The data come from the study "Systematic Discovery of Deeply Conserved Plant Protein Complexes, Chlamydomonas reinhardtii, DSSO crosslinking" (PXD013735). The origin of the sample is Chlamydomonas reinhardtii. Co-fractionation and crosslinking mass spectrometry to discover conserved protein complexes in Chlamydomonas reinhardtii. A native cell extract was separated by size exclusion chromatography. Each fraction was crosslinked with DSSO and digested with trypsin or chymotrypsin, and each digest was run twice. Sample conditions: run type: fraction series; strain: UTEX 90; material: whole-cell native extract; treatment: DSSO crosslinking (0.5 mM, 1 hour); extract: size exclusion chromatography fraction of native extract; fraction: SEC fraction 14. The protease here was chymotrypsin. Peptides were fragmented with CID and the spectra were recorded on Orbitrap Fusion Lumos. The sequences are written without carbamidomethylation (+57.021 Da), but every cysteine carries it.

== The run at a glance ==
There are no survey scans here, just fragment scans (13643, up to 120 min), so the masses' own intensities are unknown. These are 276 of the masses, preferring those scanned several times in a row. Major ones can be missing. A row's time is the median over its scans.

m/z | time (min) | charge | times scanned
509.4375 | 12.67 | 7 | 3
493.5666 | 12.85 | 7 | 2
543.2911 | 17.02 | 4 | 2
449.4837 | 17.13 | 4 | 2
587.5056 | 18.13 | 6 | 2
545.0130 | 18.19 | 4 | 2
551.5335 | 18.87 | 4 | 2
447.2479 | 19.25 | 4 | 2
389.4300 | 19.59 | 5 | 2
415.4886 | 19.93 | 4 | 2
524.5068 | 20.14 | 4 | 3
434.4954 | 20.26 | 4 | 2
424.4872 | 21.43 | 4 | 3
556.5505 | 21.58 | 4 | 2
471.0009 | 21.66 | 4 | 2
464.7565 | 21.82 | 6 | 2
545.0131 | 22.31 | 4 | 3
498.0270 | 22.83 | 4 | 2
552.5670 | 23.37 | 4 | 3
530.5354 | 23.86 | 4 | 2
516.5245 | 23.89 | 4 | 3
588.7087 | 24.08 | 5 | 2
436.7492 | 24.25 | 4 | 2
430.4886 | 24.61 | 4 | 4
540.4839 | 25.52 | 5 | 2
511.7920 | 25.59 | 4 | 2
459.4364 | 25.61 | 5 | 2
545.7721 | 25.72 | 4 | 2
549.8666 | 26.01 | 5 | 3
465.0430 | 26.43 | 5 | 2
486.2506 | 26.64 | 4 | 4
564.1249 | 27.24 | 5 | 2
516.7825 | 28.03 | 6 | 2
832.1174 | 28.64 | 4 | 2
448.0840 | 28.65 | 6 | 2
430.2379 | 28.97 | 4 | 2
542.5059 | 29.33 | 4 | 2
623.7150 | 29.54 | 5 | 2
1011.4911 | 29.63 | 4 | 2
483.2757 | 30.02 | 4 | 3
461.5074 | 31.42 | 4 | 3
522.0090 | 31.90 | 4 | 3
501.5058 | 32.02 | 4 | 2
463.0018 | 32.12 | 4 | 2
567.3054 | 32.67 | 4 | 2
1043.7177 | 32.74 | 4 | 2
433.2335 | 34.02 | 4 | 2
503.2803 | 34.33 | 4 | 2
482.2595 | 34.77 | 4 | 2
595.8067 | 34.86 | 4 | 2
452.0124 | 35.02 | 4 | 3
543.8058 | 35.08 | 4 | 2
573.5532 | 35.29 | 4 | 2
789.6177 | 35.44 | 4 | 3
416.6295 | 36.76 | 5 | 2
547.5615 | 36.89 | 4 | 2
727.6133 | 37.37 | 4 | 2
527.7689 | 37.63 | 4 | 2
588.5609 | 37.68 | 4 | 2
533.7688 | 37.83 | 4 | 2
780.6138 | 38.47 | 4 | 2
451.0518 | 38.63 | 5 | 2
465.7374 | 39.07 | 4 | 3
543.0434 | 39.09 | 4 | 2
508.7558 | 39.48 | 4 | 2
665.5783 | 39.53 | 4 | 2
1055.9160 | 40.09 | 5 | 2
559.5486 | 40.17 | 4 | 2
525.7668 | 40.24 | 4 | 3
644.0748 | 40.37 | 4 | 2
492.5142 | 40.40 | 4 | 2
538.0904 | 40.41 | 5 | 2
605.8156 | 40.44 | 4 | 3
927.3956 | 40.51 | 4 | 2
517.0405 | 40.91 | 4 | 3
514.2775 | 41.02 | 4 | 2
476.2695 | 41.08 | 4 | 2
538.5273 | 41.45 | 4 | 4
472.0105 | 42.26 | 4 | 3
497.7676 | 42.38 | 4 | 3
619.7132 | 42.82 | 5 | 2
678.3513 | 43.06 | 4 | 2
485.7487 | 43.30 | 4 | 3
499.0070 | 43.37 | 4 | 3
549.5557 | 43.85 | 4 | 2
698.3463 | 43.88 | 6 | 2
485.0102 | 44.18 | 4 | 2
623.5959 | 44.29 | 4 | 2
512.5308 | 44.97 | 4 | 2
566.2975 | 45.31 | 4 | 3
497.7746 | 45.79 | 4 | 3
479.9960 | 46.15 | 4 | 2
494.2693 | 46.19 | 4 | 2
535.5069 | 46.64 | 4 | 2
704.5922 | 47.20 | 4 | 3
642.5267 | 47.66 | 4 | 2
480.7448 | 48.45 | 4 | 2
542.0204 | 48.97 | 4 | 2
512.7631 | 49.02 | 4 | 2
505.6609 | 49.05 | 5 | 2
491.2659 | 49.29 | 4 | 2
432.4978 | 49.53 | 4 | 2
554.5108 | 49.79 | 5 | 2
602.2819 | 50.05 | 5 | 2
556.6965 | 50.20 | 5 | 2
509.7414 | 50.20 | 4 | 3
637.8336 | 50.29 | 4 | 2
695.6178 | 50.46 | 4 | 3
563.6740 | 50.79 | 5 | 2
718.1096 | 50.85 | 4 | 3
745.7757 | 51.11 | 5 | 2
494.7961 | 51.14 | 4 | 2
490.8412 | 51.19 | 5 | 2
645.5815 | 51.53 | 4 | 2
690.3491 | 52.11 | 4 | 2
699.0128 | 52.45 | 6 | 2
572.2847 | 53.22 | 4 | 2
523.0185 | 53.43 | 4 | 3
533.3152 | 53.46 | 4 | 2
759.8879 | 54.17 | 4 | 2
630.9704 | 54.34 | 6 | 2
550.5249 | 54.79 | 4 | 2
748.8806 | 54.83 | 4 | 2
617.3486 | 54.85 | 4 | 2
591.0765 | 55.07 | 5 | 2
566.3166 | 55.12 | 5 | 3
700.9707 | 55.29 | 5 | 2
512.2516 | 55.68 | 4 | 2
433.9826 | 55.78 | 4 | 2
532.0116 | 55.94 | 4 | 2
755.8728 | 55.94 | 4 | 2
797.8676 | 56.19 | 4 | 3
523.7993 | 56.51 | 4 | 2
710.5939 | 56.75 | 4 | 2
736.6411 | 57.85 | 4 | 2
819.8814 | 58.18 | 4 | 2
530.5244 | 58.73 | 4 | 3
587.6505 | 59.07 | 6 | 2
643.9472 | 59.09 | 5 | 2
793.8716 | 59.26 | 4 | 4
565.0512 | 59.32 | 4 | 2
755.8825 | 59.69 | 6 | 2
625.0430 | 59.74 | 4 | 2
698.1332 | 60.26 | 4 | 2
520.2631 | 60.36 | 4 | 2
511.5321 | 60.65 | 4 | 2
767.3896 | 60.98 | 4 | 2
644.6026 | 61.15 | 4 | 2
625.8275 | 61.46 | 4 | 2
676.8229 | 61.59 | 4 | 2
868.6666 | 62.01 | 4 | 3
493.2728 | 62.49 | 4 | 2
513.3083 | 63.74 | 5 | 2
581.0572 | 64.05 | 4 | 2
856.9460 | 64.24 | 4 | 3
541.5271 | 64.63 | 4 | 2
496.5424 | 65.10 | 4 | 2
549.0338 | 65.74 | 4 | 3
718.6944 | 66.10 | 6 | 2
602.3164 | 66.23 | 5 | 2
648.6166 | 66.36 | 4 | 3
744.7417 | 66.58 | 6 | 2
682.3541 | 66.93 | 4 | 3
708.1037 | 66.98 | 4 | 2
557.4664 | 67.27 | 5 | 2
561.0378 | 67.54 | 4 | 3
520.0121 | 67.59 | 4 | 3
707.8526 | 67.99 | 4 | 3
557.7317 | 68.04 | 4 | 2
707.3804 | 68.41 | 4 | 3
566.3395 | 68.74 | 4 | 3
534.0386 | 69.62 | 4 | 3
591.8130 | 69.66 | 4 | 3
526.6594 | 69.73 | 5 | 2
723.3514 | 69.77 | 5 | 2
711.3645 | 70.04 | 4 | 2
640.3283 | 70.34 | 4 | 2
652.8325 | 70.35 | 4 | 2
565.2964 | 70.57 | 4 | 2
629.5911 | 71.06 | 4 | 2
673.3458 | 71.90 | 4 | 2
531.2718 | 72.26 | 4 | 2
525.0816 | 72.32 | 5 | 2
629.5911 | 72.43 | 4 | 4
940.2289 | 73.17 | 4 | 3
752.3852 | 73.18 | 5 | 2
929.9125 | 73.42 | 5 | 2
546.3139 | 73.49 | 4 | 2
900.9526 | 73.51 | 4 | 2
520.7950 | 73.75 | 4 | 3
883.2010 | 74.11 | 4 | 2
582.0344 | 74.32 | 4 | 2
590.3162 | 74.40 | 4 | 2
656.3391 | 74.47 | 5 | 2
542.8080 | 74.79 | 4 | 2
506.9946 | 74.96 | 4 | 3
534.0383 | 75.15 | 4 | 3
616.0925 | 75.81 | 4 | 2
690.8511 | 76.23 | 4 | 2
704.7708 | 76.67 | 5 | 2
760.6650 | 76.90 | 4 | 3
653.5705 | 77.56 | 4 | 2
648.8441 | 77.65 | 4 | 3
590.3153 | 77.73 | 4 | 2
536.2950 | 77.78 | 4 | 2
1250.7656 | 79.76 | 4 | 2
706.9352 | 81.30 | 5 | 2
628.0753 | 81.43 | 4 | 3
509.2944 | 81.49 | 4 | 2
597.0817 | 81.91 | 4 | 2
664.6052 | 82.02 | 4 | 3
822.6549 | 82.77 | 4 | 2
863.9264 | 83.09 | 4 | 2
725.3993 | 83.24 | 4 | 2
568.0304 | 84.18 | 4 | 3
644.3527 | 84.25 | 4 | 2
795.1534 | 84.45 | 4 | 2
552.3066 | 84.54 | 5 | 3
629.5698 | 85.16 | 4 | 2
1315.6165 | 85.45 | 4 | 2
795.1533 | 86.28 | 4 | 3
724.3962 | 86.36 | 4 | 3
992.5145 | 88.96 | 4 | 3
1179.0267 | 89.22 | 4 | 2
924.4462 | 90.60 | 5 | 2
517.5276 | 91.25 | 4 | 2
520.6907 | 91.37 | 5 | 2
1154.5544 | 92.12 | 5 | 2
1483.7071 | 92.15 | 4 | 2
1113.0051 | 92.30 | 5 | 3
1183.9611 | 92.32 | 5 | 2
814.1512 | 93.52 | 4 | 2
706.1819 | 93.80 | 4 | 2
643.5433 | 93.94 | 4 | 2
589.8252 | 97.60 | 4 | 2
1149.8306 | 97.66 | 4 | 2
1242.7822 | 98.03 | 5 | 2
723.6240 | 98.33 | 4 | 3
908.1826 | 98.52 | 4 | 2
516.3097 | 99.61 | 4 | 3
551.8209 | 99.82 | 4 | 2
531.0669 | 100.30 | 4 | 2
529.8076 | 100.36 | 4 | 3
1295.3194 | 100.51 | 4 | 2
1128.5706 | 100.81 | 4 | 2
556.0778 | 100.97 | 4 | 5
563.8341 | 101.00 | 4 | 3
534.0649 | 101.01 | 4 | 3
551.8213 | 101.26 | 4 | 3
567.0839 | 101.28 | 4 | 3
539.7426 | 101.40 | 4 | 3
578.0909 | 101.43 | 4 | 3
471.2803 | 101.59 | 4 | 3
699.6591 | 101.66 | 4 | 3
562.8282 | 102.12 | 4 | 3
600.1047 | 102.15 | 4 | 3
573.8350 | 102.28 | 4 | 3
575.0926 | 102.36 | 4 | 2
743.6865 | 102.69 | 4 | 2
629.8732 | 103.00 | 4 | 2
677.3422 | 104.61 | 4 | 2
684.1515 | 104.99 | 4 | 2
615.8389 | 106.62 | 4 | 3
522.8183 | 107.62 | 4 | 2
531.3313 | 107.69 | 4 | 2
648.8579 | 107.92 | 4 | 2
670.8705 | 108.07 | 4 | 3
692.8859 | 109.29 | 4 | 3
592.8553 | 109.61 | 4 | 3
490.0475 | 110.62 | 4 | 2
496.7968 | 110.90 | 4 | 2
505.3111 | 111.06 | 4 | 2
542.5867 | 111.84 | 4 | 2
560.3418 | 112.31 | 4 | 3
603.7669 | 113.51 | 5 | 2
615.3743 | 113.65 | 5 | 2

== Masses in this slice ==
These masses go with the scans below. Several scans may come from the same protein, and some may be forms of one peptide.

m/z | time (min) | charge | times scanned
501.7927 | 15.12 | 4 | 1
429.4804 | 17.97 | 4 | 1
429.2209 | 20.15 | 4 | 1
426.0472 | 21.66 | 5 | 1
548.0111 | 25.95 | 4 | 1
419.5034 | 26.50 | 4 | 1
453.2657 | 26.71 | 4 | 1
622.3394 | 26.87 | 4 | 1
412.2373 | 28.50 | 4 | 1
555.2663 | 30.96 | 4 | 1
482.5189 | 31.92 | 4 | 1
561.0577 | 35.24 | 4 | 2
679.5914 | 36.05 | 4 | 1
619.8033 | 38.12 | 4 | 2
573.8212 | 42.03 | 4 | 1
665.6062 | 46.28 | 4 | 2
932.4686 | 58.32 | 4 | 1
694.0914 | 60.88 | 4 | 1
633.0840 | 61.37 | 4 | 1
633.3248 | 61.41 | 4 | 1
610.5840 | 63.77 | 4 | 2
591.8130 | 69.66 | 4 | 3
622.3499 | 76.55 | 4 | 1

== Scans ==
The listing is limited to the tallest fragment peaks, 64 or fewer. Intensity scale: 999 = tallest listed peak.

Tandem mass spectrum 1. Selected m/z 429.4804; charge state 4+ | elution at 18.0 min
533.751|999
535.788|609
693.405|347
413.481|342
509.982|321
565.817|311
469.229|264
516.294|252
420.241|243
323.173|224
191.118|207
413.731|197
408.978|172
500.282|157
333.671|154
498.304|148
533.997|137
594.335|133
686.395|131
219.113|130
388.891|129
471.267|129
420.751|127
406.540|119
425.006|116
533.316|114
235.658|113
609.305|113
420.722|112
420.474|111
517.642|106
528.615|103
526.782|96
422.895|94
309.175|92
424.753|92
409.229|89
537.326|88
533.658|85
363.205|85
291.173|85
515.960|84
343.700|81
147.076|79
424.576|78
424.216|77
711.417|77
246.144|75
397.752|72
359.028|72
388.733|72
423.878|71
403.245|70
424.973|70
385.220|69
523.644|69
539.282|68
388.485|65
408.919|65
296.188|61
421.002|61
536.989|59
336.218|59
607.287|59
Fragment ions: y(8)(2+) = 471.267; y(9)(2+) = 535.788; y(10)(2+) = 609.305; y(10)(3+) = 406.540; y(13)(3+) = 539.282; b(3) = 385.220; b(4) = 498.304; b(5)(2+) = 323.173; y(9)-18(2+) = 526.782; precursor-64(4+) = 413.481; precursor-64(4+) isotope = 413.731
Shortlist:
1) VREIM[Oxidation]ETNARLRPN	0.90

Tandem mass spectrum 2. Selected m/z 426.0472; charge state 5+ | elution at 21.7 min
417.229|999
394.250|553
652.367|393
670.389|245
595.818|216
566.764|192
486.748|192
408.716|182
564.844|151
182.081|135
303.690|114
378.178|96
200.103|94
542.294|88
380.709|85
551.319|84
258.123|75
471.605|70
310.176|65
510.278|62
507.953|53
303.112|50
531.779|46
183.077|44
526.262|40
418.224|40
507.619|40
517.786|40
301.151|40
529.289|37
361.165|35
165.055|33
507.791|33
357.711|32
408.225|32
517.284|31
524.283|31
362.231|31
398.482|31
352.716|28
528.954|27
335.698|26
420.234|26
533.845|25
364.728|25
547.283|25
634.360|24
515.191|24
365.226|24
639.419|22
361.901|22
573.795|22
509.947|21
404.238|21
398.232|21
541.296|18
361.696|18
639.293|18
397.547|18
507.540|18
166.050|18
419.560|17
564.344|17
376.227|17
Fragment ions: y(5)(2+) = 303.690; y(9)(2+) = 517.786; y(12)(3+) = 471.605; y(13)(3+) = 509.947; y(14)(3+) = 528.954; b(7)(2+) = 357.711; b(14)(3+) = 507.619; b(14)(3+) isotope = 507.953; y(14)(3+) isotope = 529.289
Shortlist:
1) VKKSVGDLHKADLEGKRVF	0.30

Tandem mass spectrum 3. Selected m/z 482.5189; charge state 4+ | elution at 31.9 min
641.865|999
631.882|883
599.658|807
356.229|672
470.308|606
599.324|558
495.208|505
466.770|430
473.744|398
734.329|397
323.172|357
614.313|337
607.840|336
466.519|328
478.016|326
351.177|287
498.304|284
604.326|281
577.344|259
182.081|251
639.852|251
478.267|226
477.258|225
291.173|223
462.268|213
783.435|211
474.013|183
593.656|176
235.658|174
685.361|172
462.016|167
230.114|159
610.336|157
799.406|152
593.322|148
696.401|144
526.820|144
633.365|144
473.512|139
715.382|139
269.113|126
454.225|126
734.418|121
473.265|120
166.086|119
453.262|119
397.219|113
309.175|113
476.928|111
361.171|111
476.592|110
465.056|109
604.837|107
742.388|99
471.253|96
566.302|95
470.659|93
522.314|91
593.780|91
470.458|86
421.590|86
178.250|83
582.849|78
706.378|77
Compared with scan 1, the neutral mass is about 212.15 Da heavier. The peaks in common include that scan's b(4) and b(5)(2+). Moved by the same mass, divided by the ion's charge: scan 1's y(8)(2+) to 577.344 (y(10)(2+) here), y(9)(2+) to 641.865 (y(11)(2+) here), y(10)(2+) to 715.382 (y(12)(2+) here), y(10)(3+) to 477.258 (y(12)(3+) here).
Fragment ions: y(6)(2+) = 356.229; y(9)(2+) = 526.820; y(10)(2+) = 577.344; y(11)(2+) = 641.865; y(12)(2+) = 715.382; y(12)(3+) = 477.258; b(4) = 498.304; b(5)(2+) = 323.172; b(14)(3+) = 566.302; b(15)(3+) = 599.324; y(5)-17(2+) = 291.173; y(12)-18(2+) = 706.378; a(4) = 470.308; precursor-64(4+) = 466.519; precursor-18(4+) = 478.016; precursor-17(4+) = 478.267; precursor-64(4+) isotope = 466.770; b(15)(3+) isotope = 599.658
Shortlist:
1) VREIM[Oxidation]ETNARLRPNVL	0.90

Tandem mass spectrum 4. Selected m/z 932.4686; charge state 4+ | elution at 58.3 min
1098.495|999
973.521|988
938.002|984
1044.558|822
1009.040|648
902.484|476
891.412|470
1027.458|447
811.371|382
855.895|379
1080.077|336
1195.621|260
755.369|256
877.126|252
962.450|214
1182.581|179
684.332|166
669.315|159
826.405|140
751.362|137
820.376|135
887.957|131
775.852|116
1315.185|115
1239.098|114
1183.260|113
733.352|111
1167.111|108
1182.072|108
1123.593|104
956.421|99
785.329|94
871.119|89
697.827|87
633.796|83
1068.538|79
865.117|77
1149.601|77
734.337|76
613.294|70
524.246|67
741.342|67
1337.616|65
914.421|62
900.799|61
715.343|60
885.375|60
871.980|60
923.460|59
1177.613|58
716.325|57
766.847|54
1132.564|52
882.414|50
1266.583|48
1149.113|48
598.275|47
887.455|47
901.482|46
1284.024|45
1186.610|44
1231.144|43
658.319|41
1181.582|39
Fragment ions: y(18)(2+) = 902.484; y(19)(2+) = 938.002; y(20)(2+) = 973.521; y(21)(2+) = 1009.040; y(22)(2+) = 1044.558; y(23)(2+) = 1080.077; y(24)(2+) = 1123.593; y(25)(2+) = 1167.111; y(26)(2+) = 1195.621; y(27)(2+) = 1231.144; y(29)(2+) = 1315.185; y(29)(3+) = 877.126; y(30)(3+) = 900.799; y(38)(3+) = 1181.582; b(9) = 956.421; b(10) = 1027.458; b(11) = 1098.495; b(13) = 1266.583; b(14) = 1337.616; y(26)-18(2+) = 1186.610
Shortlist:
1) LAEPTEDEAAAPAAGSSAAAAAPTATVGSKRPAVLADGTY	0.90

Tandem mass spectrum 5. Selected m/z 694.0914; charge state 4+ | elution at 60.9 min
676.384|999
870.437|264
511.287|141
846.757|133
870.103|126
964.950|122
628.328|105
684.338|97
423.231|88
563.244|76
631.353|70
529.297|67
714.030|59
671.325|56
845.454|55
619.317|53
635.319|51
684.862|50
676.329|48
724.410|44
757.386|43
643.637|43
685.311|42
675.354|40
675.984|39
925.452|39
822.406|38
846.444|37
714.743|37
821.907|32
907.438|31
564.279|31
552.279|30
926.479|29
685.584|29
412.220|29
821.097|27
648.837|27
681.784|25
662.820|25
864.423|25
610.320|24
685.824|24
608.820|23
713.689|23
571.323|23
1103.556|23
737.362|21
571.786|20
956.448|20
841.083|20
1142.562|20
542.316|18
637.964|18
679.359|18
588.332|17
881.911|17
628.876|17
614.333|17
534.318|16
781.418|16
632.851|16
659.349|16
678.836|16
Fragment ions: y(5) = 564.279; y(6) = 635.319; y(8) = 845.454; y(8)(2+) = 423.231; b(14)(2+) = 757.386; b(15)(2+) = 821.907; b(17)(2+) = 907.438; b(18)(2+) = 964.950; b(18)(3+) = 643.637; b(19)(3+) = 675.984; b(20)(3+) = 713.689; b(21)(3+) = 737.362; b(25)(3+) = 870.103; y(6)-64 = 571.323; b(20)(3+) isotope = 714.030; b(15)(2+) isotope = 822.406; b(25)(3+) isotope = 870.437
Shortlist:
1) NDKQASASEIREALEGNDPLAKQAAM[Oxidation]	0.90

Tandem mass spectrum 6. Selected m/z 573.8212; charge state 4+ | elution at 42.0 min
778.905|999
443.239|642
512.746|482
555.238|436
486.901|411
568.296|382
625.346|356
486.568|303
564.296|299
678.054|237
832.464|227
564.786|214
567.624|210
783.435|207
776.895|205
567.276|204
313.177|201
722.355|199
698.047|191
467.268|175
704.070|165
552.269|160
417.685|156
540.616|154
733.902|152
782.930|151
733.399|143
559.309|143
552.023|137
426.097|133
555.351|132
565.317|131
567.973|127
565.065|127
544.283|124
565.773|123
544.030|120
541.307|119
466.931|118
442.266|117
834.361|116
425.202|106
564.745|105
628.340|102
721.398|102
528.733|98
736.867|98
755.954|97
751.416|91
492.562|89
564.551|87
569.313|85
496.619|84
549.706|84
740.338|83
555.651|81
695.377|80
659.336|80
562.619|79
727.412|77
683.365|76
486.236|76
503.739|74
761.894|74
Fragment ions: y(12)(2+) = 733.399; y(13)(2+) = 782.930; y(14)(2+) = 832.464; y(18)(3+) = 698.047; b(6) = 628.340; b(7) = 727.412; b(19)(3+) = 704.070; precursor-17(4+) = 569.313; y(12)(2+) isotope = 733.902; y(13)(2+) isotope = 783.435
Shortlist:
1) AKNNTVVVNEEKVKVDLTKY picked at isotope +1	0.65

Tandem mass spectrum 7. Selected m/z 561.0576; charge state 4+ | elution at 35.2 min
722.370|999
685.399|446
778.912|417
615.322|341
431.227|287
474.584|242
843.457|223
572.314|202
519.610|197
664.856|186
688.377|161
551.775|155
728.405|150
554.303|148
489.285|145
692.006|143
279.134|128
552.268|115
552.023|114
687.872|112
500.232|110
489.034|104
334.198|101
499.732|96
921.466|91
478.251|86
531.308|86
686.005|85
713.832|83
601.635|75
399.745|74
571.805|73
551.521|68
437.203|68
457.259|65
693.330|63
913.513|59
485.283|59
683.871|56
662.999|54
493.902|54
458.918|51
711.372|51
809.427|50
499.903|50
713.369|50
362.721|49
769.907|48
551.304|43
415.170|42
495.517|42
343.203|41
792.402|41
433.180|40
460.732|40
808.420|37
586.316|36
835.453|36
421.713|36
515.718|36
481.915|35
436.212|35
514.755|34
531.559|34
Fragment ions: y(6)(2+) = 362.721; y(10)(2+) = 571.805; y(11)(2+) = 615.322; y(12)(2+) = 664.856; y(13)(2+) = 722.370; y(13)(3+) = 481.915; y(14)(2+) = 778.912; y(14)(3+) = 519.610; y(15)(2+) = 835.453; y(16)(3+) = 586.316; b(5) = 485.283; b(6) = 572.314; b(7) = 685.399; b(8)(2+) = 399.745; b(9) = 913.513; b(9)(2+) = 457.259; y(13)-18(2+) = 713.369; y(14)-18(2+) = 769.907; b(6)-18 = 554.303; b(7)-18(2+) = 334.198
Shortlist:
1) RVSAASLLDVSTTTDKKGKTY	0.90

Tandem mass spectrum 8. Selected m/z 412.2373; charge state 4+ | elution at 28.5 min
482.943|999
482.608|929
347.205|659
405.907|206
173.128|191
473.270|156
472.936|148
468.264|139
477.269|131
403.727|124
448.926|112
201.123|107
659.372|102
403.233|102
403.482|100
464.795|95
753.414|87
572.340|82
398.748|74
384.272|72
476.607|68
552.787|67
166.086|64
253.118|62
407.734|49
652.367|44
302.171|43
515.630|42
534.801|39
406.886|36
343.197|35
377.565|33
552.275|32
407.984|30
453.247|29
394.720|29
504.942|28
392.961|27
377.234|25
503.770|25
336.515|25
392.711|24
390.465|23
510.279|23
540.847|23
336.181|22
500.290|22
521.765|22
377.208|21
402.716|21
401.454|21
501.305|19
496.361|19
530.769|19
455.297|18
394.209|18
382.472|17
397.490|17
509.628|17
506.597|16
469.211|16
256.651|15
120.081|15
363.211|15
Fragment ions: y(1) = 166.086; y(6)(2+) = 347.205; y(8)(2+) = 453.247; y(9)(2+) = 503.770; y(9)(3+) = 336.181; y(12)(3+) = 448.926; y(13)(3+) = 482.608; y(14)(3+) = 515.630; b(2) = 201.123; b(3) = 302.171; b(9)(2+) = 477.269; b(9)-18(2+) = 468.264; a(2) = 173.128; precursor-18(4+) = 407.734; precursor-17(4+) = 407.984; int. PIKTPD = 652.367; imm(F) = 120.081; y(9)(3+) isotope = 336.515; y(13)(3+) isotope = 482.943
Shortlist:
1) TVTPIKTPDGRVSKF	0.99

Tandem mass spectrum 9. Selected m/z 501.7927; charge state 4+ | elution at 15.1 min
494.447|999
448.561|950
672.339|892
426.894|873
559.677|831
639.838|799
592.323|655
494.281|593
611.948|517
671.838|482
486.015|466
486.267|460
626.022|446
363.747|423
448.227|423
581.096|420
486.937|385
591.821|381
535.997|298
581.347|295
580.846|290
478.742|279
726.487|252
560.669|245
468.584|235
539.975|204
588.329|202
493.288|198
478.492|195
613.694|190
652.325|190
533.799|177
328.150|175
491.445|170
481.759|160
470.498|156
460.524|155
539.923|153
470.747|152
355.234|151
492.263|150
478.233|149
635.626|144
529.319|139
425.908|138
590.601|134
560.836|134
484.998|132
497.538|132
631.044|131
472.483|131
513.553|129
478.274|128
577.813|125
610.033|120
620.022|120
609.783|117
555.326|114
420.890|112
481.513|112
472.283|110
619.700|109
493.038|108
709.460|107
Fragment ions: y(10)(2+) = 533.799; y(12)(2+) = 639.838; y(12)(3+) = 426.894; y(16)(3+) = 588.329; y(17)(3+) = 626.022; b(6) = 726.487; b(6)(2+) = 363.747; b(17)(3+) = 613.694; y(4)-18 = 478.233; b(6)-17 = 709.460; b(6)-17(2+) = 355.234; precursor-17(4+) = 497.538
Shortlist:
1) KIIKKDPDGKSIGKSDKF	0.90

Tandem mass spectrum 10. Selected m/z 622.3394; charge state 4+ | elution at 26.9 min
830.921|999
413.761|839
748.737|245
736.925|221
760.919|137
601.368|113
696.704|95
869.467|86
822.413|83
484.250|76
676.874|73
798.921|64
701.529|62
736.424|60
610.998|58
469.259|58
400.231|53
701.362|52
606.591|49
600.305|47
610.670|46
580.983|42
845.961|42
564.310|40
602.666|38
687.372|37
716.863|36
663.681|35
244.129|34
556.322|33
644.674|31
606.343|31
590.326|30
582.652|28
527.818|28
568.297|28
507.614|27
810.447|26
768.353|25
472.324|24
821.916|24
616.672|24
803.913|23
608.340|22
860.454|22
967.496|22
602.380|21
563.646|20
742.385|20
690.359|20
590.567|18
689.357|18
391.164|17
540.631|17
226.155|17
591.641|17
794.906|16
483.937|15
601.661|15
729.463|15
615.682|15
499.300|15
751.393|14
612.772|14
Fragment ions: y(4) = 472.324; y(5) = 601.368; y(6) = 729.463; y(7)(2+) = 413.761; y(9)(2+) = 527.818; b(13)(2+) = 716.863; b(15)(2+) = 830.921; b(15)-18(2+) = 821.916; b(15)-17(2+) = 822.413; precursor-64(4+) = 606.343; int. PK = 226.155; precursor-64(4+) isotope = 606.591
Shortlist:
1) KAM[Oxidation]QTKTPGRTSELDPKEAIRL	0.60

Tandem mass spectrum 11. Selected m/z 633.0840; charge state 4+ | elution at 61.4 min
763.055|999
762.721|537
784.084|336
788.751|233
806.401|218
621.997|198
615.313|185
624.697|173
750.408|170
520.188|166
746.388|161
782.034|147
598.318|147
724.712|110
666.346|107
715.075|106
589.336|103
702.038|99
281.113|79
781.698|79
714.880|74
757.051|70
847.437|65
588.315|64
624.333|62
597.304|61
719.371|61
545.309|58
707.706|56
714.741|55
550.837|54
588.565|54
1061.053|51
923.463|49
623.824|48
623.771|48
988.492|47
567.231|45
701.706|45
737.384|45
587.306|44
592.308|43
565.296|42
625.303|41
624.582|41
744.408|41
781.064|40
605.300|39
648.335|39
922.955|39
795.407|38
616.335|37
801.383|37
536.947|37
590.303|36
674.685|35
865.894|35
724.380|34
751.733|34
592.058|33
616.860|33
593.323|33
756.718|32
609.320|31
Fragment ions: y(2) = 281.113; y(5) = 609.320; y(6) = 666.346; y(7) = 737.384; b(17)(2+) = 847.437; b(17)(3+) = 565.296; b(18)(3+) = 598.318; b(19)(3+) = 621.997; b(21)(3+) = 674.685; b(22)(2+) = 1061.053; b(22)(3+) = 707.706; b(23)(3+) = 750.408; b(24)(3+) = 788.751; y(6)-18 = 648.335; y(7)-18 = 719.371; b(8)-17 = 806.401
Shortlist:
1) GPRGLMPNPKAGTVTTDVAGTVKDF	0.90

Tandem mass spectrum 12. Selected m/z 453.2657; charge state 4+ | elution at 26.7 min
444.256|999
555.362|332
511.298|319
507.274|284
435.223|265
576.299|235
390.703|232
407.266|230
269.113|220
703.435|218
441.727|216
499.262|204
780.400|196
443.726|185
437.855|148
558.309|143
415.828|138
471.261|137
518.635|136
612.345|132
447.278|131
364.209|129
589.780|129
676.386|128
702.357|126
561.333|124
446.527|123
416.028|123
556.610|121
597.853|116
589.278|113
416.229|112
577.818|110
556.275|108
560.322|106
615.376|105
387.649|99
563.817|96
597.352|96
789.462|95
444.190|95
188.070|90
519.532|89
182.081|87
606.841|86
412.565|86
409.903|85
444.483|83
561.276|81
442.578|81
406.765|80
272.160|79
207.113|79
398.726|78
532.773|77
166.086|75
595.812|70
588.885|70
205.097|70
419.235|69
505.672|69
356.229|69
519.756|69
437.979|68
Fragment ions: y(5) = 555.362; y(7) = 789.462; y(15)(3+) = 518.635; y(16)(3+) = 561.333; b(9)(2+) = 398.726; b(11)(2+) = 511.298; b(13)(3+) = 419.235; b(17)(3+) = 560.322
Shortlist:
1) GAKGPRGTAPKSFPRVAL	0.80

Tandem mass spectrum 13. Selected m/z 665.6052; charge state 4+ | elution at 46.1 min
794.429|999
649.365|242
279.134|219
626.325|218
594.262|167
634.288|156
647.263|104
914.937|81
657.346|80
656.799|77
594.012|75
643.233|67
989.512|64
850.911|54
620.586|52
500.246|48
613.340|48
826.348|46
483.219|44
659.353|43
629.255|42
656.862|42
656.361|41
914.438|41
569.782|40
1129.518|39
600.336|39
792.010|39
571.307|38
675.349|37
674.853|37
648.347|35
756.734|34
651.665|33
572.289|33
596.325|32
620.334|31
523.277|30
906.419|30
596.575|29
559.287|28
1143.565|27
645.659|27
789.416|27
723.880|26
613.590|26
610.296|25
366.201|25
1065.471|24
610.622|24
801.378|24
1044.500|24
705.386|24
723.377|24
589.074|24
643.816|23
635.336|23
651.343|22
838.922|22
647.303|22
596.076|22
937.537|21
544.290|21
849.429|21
Fragment ions: y(2) = 279.134; y(5) = 675.349; y(8) = 989.512; y(11)(2+) = 656.361; b(11)(2+) = 569.782; b(12)(2+) = 626.325; b(13)(2+) = 674.853; b(14)(2+) = 723.377; b(21)(3+) = 756.734; b(22)(3+) = 794.429; y(11)(2+) isotope = 656.862; b(14)(2+) isotope = 723.880
Shortlist:
1) RGATPGTPDRELPPPKGEKPWLPY	0.90

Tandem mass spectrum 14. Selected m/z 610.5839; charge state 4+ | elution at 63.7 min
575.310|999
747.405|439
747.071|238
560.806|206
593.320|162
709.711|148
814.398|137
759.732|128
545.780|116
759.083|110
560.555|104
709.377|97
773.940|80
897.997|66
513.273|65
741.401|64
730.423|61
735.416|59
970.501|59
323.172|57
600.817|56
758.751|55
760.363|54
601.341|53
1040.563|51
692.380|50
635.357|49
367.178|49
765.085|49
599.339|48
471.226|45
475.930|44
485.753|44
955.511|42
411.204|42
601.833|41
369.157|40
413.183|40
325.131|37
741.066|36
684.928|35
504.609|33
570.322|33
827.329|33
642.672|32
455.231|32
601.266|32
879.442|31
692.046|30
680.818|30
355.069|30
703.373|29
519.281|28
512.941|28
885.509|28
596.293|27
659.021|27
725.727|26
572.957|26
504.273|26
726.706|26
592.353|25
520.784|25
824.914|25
Fragment ions: y(5)(2+) = 323.172; y(6) = 760.363; y(8) = 970.501; y(8)(2+) = 485.753; y(12)(3+) = 475.930; y(16)(3+) = 642.672; y(18)(3+) = 709.377; y(19)(3+) = 747.071; y(19)(4+) = 560.555; b(8) = 885.509; b(13)(2+) = 735.416; b(16)(2+) = 897.997; b(17)(2+) = 955.511; b(19)(3+) = 725.727; b(20)(3+) = 758.751; y(19)(4+) isotope = 560.806; y(18)(3+) isotope = 709.711; y(19)(3+) isotope = 747.405; b(20)(3+) isotope = 759.083
Shortlist:
1) SIISIKQDEDKIVPIDDHKVF	0.99

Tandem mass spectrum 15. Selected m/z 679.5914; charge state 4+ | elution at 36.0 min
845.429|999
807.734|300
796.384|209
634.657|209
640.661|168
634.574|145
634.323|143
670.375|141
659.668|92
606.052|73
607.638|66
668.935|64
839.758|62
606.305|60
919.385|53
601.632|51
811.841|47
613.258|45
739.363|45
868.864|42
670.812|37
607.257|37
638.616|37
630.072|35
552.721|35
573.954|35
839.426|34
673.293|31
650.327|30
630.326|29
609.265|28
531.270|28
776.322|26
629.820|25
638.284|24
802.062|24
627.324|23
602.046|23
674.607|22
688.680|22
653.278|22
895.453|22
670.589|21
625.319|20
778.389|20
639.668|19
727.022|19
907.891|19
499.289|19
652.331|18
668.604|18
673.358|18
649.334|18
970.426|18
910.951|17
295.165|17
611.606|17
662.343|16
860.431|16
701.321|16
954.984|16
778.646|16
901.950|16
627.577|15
Fragment ions: y(2) = 295.165; y(5) = 652.331; y(6) = 739.363; y(7) = 796.384; y(8) = 895.453; b(7) = 701.321; b(15)(3+) = 531.270; b(17)(2+) = 860.431; b(17)(3+) = 573.954; b(18)(2+) = 910.951; b(18)(3+) = 607.638; b(19)(3+) = 640.661; b(20)(3+) = 659.668; b(21)(3+) = 688.680; b(22)(3+) = 727.022; b(24)(3+) = 807.734; b(25)(3+) = 845.429; y(5)-18 = 634.323; b(18)-18(2+) = 901.950
Shortlist:
1) VRSADGDEGGRHQLIGATVGSDNKLY	0.90

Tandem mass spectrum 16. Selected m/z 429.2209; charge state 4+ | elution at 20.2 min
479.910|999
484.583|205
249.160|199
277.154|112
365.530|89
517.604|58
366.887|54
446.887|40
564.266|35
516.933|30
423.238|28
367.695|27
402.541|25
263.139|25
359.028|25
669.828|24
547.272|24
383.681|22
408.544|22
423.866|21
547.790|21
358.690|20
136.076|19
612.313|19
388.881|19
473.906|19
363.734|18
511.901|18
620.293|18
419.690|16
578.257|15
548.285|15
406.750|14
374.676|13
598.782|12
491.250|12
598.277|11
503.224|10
Fragment ions: y(11)(2+) = 547.790; y(11)(3+) = 365.530; y(12)(2+) = 612.313; y(12)(3+) = 408.544; y(13)(2+) = 669.828; y(13)(3+) = 446.887; y(14)(3+) = 479.910; y(15)(3+) = 517.604; b(2) = 277.154; b(4) = 491.250; b(5) = 620.293; a(2) = 249.160; imm(Y) = 136.076
Shortlist:
1) YIVDEPHGVKGAGKPM[Oxidation]	0.90

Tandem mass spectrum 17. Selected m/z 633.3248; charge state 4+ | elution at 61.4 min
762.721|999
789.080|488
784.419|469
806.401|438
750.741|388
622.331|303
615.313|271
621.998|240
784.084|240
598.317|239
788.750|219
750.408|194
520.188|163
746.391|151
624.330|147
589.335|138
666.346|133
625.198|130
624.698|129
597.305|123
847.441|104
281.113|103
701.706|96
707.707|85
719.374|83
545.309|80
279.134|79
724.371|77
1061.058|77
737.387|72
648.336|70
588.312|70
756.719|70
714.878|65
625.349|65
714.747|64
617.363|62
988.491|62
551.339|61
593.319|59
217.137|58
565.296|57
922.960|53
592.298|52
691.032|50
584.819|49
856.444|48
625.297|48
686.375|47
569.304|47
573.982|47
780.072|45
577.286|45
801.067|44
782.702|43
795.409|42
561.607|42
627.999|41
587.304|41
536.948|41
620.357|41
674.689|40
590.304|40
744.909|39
Fragment ions: y(5) = 587.304; y(6) = 686.375; y(11)(2+) = 593.319; y(19)(3+) = 724.371; y(20)(3+) = 762.721; y(21)(3+) = 806.401; b(16)(2+) = 922.960; b(21)(3+) = 789.080; y(11)-17(2+) = 584.819; a(2) = 217.137
Shortlist:
1) IMDTNEEERVKGITVEVGRAHF	0.90

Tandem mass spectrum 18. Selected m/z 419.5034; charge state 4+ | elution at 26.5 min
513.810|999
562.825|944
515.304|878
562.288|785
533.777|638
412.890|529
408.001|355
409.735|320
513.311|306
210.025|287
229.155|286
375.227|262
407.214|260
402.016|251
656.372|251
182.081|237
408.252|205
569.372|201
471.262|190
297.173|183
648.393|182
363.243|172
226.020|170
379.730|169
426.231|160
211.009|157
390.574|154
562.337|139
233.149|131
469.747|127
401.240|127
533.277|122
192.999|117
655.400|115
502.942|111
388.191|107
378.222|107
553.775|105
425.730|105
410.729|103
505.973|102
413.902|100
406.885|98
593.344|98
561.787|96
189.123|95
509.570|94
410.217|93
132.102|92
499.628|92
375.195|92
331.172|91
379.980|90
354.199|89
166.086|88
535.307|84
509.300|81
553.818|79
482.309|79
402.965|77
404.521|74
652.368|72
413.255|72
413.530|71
Fragment ions: -
Shortlist: no reliable match

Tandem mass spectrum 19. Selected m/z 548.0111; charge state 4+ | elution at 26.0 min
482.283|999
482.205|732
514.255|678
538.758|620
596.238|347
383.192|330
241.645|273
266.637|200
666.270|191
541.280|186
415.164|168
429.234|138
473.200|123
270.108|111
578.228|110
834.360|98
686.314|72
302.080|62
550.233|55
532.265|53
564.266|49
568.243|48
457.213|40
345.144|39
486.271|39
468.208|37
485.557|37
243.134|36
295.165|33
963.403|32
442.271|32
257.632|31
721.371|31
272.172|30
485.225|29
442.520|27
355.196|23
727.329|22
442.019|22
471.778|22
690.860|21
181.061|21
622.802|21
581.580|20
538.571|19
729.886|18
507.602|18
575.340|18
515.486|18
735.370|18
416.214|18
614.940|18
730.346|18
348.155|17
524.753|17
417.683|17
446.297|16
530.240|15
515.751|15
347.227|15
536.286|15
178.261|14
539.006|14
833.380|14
Fragment ions: y(3) = 347.227; y(4) = 446.297; y(5) = 575.340; y(6) = 735.370; b(12)(2+) = 727.329; b(12)(3+) = 485.225; b(13)(3+) = 538.571; b(14)(3+) = 581.580; b(17)(3+) = 686.314; y(9)-18(2+) = 568.243; b(12)(3+) isotope = 485.557
Shortlist:
1) KSM[Oxidation]LHIHTACEECEVSKL picked at isotope +1	0.75

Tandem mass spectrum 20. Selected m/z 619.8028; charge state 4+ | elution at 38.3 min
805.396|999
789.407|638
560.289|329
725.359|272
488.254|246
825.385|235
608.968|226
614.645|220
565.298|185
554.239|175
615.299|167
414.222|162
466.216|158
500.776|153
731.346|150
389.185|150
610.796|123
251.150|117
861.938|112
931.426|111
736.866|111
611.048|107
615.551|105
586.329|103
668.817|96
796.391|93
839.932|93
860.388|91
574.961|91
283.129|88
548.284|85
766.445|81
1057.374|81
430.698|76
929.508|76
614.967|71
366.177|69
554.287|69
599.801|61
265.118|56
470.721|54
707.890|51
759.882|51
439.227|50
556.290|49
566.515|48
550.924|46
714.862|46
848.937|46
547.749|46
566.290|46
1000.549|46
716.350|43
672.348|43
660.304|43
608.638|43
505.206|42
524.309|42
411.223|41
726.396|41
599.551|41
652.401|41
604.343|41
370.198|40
Fragment ions: y(7)(2+) = 470.721; y(14)(2+) = 825.385; b(8) = 726.396; b(9)(2+) = 414.222; y(4)-17(2+) = 283.129; y(6)-64 = 789.407; y(17)-17(2+) = 931.426; b(4)-17 = 439.227; b(16)-18(2+) = 759.882; precursor-18(4+) = 615.299; precursor-17(4+) = 615.551
Shortlist:
1) RLGEAAGATPTPLDADSRDRM[Oxidation]M[Oxidation]L	0.60

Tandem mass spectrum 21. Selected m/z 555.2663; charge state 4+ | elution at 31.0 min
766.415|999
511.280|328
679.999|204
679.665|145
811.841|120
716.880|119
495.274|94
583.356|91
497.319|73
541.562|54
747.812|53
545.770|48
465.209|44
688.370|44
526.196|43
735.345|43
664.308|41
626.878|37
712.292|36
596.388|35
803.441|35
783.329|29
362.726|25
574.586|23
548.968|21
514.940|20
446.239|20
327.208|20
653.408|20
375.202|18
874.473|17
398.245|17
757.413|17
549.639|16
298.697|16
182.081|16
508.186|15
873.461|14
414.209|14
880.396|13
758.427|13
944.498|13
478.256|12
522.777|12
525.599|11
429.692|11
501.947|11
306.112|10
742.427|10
Fragment ions: y(1) = 182.081; y(12)(2+) = 712.292; y(13)(2+) = 747.812; y(14)(2+) = 783.329; y(15)(2+) = 811.841; y(15)(3+) = 541.562; y(16)(3+) = 574.586; b(5) = 497.319; b(6) = 596.388; b(6)(2+) = 298.697; b(7) = 653.408; b(8)(2+) = 362.726; b(9)(2+) = 398.245; b(20)(3+) = 679.665; b(20)(3+) isotope = 679.999
Shortlist:
1) RGIVAVGAADCDTHKEVAGEY	0.90

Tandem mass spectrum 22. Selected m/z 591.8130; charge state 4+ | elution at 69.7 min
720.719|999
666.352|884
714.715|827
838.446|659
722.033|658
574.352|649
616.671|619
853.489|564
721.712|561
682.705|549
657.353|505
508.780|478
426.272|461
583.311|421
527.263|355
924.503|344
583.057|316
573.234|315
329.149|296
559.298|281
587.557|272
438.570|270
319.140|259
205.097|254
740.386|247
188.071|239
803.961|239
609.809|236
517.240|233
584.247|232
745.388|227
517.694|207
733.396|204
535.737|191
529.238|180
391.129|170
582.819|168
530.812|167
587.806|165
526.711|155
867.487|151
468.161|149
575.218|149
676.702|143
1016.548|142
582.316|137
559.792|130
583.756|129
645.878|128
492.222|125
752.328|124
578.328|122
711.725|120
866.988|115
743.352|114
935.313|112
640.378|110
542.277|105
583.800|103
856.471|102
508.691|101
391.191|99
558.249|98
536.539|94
Fragment ions: y(1) = 205.097; y(2) = 319.140; y(4) = 517.240; b(12)(2+) = 645.878; b(16)(2+) = 866.988; b(16)(3+) = 578.328; b(17)(2+) = 924.503; b(17)(3+) = 616.671; b(19)(3+) = 682.705; b(20)(3+) = 720.719; y(9)-17(2+) = 529.238; y(13)-17(2+) = 743.352; precursor-17(4+) = 587.557; precursor-17(4+) isotope = 587.806; b(16)(2+) isotope = 867.487
Shortlist:
1) IAAVKHLESVIETRNADPTNW	0.90

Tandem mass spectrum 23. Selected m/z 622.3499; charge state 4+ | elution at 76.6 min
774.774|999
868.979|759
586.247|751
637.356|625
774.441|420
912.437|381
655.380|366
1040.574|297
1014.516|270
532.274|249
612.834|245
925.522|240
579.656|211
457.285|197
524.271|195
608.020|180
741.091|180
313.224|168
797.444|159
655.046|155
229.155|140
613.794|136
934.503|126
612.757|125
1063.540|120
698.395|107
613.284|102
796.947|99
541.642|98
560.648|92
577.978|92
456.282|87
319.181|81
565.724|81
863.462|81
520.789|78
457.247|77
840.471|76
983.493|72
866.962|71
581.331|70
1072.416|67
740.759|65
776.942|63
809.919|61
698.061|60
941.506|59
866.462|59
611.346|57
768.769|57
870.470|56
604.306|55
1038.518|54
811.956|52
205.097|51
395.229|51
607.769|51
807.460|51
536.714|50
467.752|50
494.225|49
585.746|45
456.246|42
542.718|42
Fragment ions: y(3) = 395.229; y(4) = 524.271; y(5) = 637.356; y(5)(2+) = 319.181; y(7) = 807.460; b(15)(2+) = 811.956; b(15)(3+) = 541.642; b(16)(2+) = 840.471; b(16)(3+) = 560.648; b(17)(2+) = 868.979; b(17)(3+) = 579.656; b(18)(2+) = 925.522; b(19)(3+) = 655.046; b(20)(3+) = 698.061; b(21)(3+) = 740.759; b(22)(3+) = 774.441; b(20)(3+) isotope = 698.395; b(22)(3+) isotope = 774.774
Shortlist:
1) TLNINRNARASLINAGGIIEKTF	0.90

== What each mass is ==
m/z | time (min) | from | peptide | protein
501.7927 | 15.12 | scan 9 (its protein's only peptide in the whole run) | KIIKKDPDGKSIGKSDKF | Cullin family profile domain-containing protein (A0A2K3CR94) (rests on one peptide)
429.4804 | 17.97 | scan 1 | VREIM[Oxidation]ETNARLRPN | Coatomer subunit beta (A0A2K3DTG4)
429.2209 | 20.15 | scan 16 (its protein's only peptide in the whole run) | YIVDEPHGVKGAGKPM[Oxidation] | glutamate--tRNA ligase (A8JF35) (rests on one peptide)
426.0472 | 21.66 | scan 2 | VKKSVGDLHKADLEGKRVF (only a guess) | Phosphoglycerate kinase, chloroplastic (P41758), if the peptide is right
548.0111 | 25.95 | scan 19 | KSM[Oxidation]LHIHTACEECEVSKL picked at isotope +1 (uncertain) | Tr-type G domain-containing protein (A0A2K3DPW5), if the peptide is right
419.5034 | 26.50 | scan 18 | unassigned | -
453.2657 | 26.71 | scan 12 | GAKGPRGTAPKSFPRVAL (uncertain) | PHOT, if the peptide is right
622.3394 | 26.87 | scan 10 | KAM[Oxidation]QTKTPGRTSELDPKEAIRL (uncertain) | Ribosomal protein (A8I8Z4), if the peptide is right
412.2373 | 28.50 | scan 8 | TVTPIKTPDGRVSKF | PHOT
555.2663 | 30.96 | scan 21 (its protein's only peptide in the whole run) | RGIVAVGAADCDTHKEVAGEY | protein disulfide-isomerase (A8IHI1) (rests on one peptide)
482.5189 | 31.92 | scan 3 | VREIM[Oxidation]ETNARLRPNVL | Coatomer subunit beta (A0A2K3DTG4)
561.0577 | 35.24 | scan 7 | RVSAASLLDVSTTTDKKGKTY | PSBP
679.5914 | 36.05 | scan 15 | VRSADGDEGGRHQLIGATVGSDNKLY | PSBP
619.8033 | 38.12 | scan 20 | RLGEAAGATPTPLDADSRDRM[Oxidation]M[Oxidation]L (uncertain) | Coatomer subunit beta (A0A2K3DTG4), if the peptide is right
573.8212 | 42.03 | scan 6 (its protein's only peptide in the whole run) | AKNNTVVVNEEKVKVDLTKY picked at isotope +1 (uncertain) | Kinesin-like protein (A0A2K3DCE9), if the peptide is right (rests on one peptide)
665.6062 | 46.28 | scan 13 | RGATPGTPDRELPPPKGEKPWLPY | Lipoxygenase (A0A2K3D2I6)
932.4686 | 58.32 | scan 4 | LAEPTEDEAAAPAAGSSAAAAAPTATVGSKRPAVLADGTY | Coatomer subunit beta (A0A2K3DTG4)
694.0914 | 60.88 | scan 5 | NDKQASASEIREALEGNDPLAKQAAM[Oxidation] | Coatomer subunit beta (A0A2K3DTG4)
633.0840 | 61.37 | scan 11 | GPRGLMPNPKAGTVTTDVAGTVKDF | Ribosomal protein (A8I8Z4)
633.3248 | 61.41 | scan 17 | IMDTNEEERVKGITVEVGRAHF | Tr-type G domain-containing protein (A0A2K3DPW5)
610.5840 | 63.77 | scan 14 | SIISIKQDEDKIVPIDDHKVF | Proteasome subunit beta (A8JAI8)
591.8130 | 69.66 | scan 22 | IAAVKHLESVIETRNADPTNW | Lipoxygenase (A0A2K3D2I6)
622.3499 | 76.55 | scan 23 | TLNINRNARASLINAGGIIEKTF | Lipoxygenase (A0A2K3D2I6)

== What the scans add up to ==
- Scans 1, 3, 4 and 5: 4 peptides of Coatomer subunit beta (CHLRE_04g217921v5, A0A2K3DTG4). These scans cover residues 15-40, 421-436 and 486-525 of its 966 residues. Scan 20 may belong here too.
- Scans 7 and 15: 2 peptides of Oxygen-evolving enhancer protein 2, chloroplastic (PSBP, P11471). These scans cover residues 164-184 and 191-216 of its 245 residues.
- Scans 13, 22 and 23: 3 peptides of Lipoxygenase (CHLRE_12g512300v5, A0A2K3D2I6). These scans cover residues 300-323, 780-802 and 1038-1058 of its 1095 residues.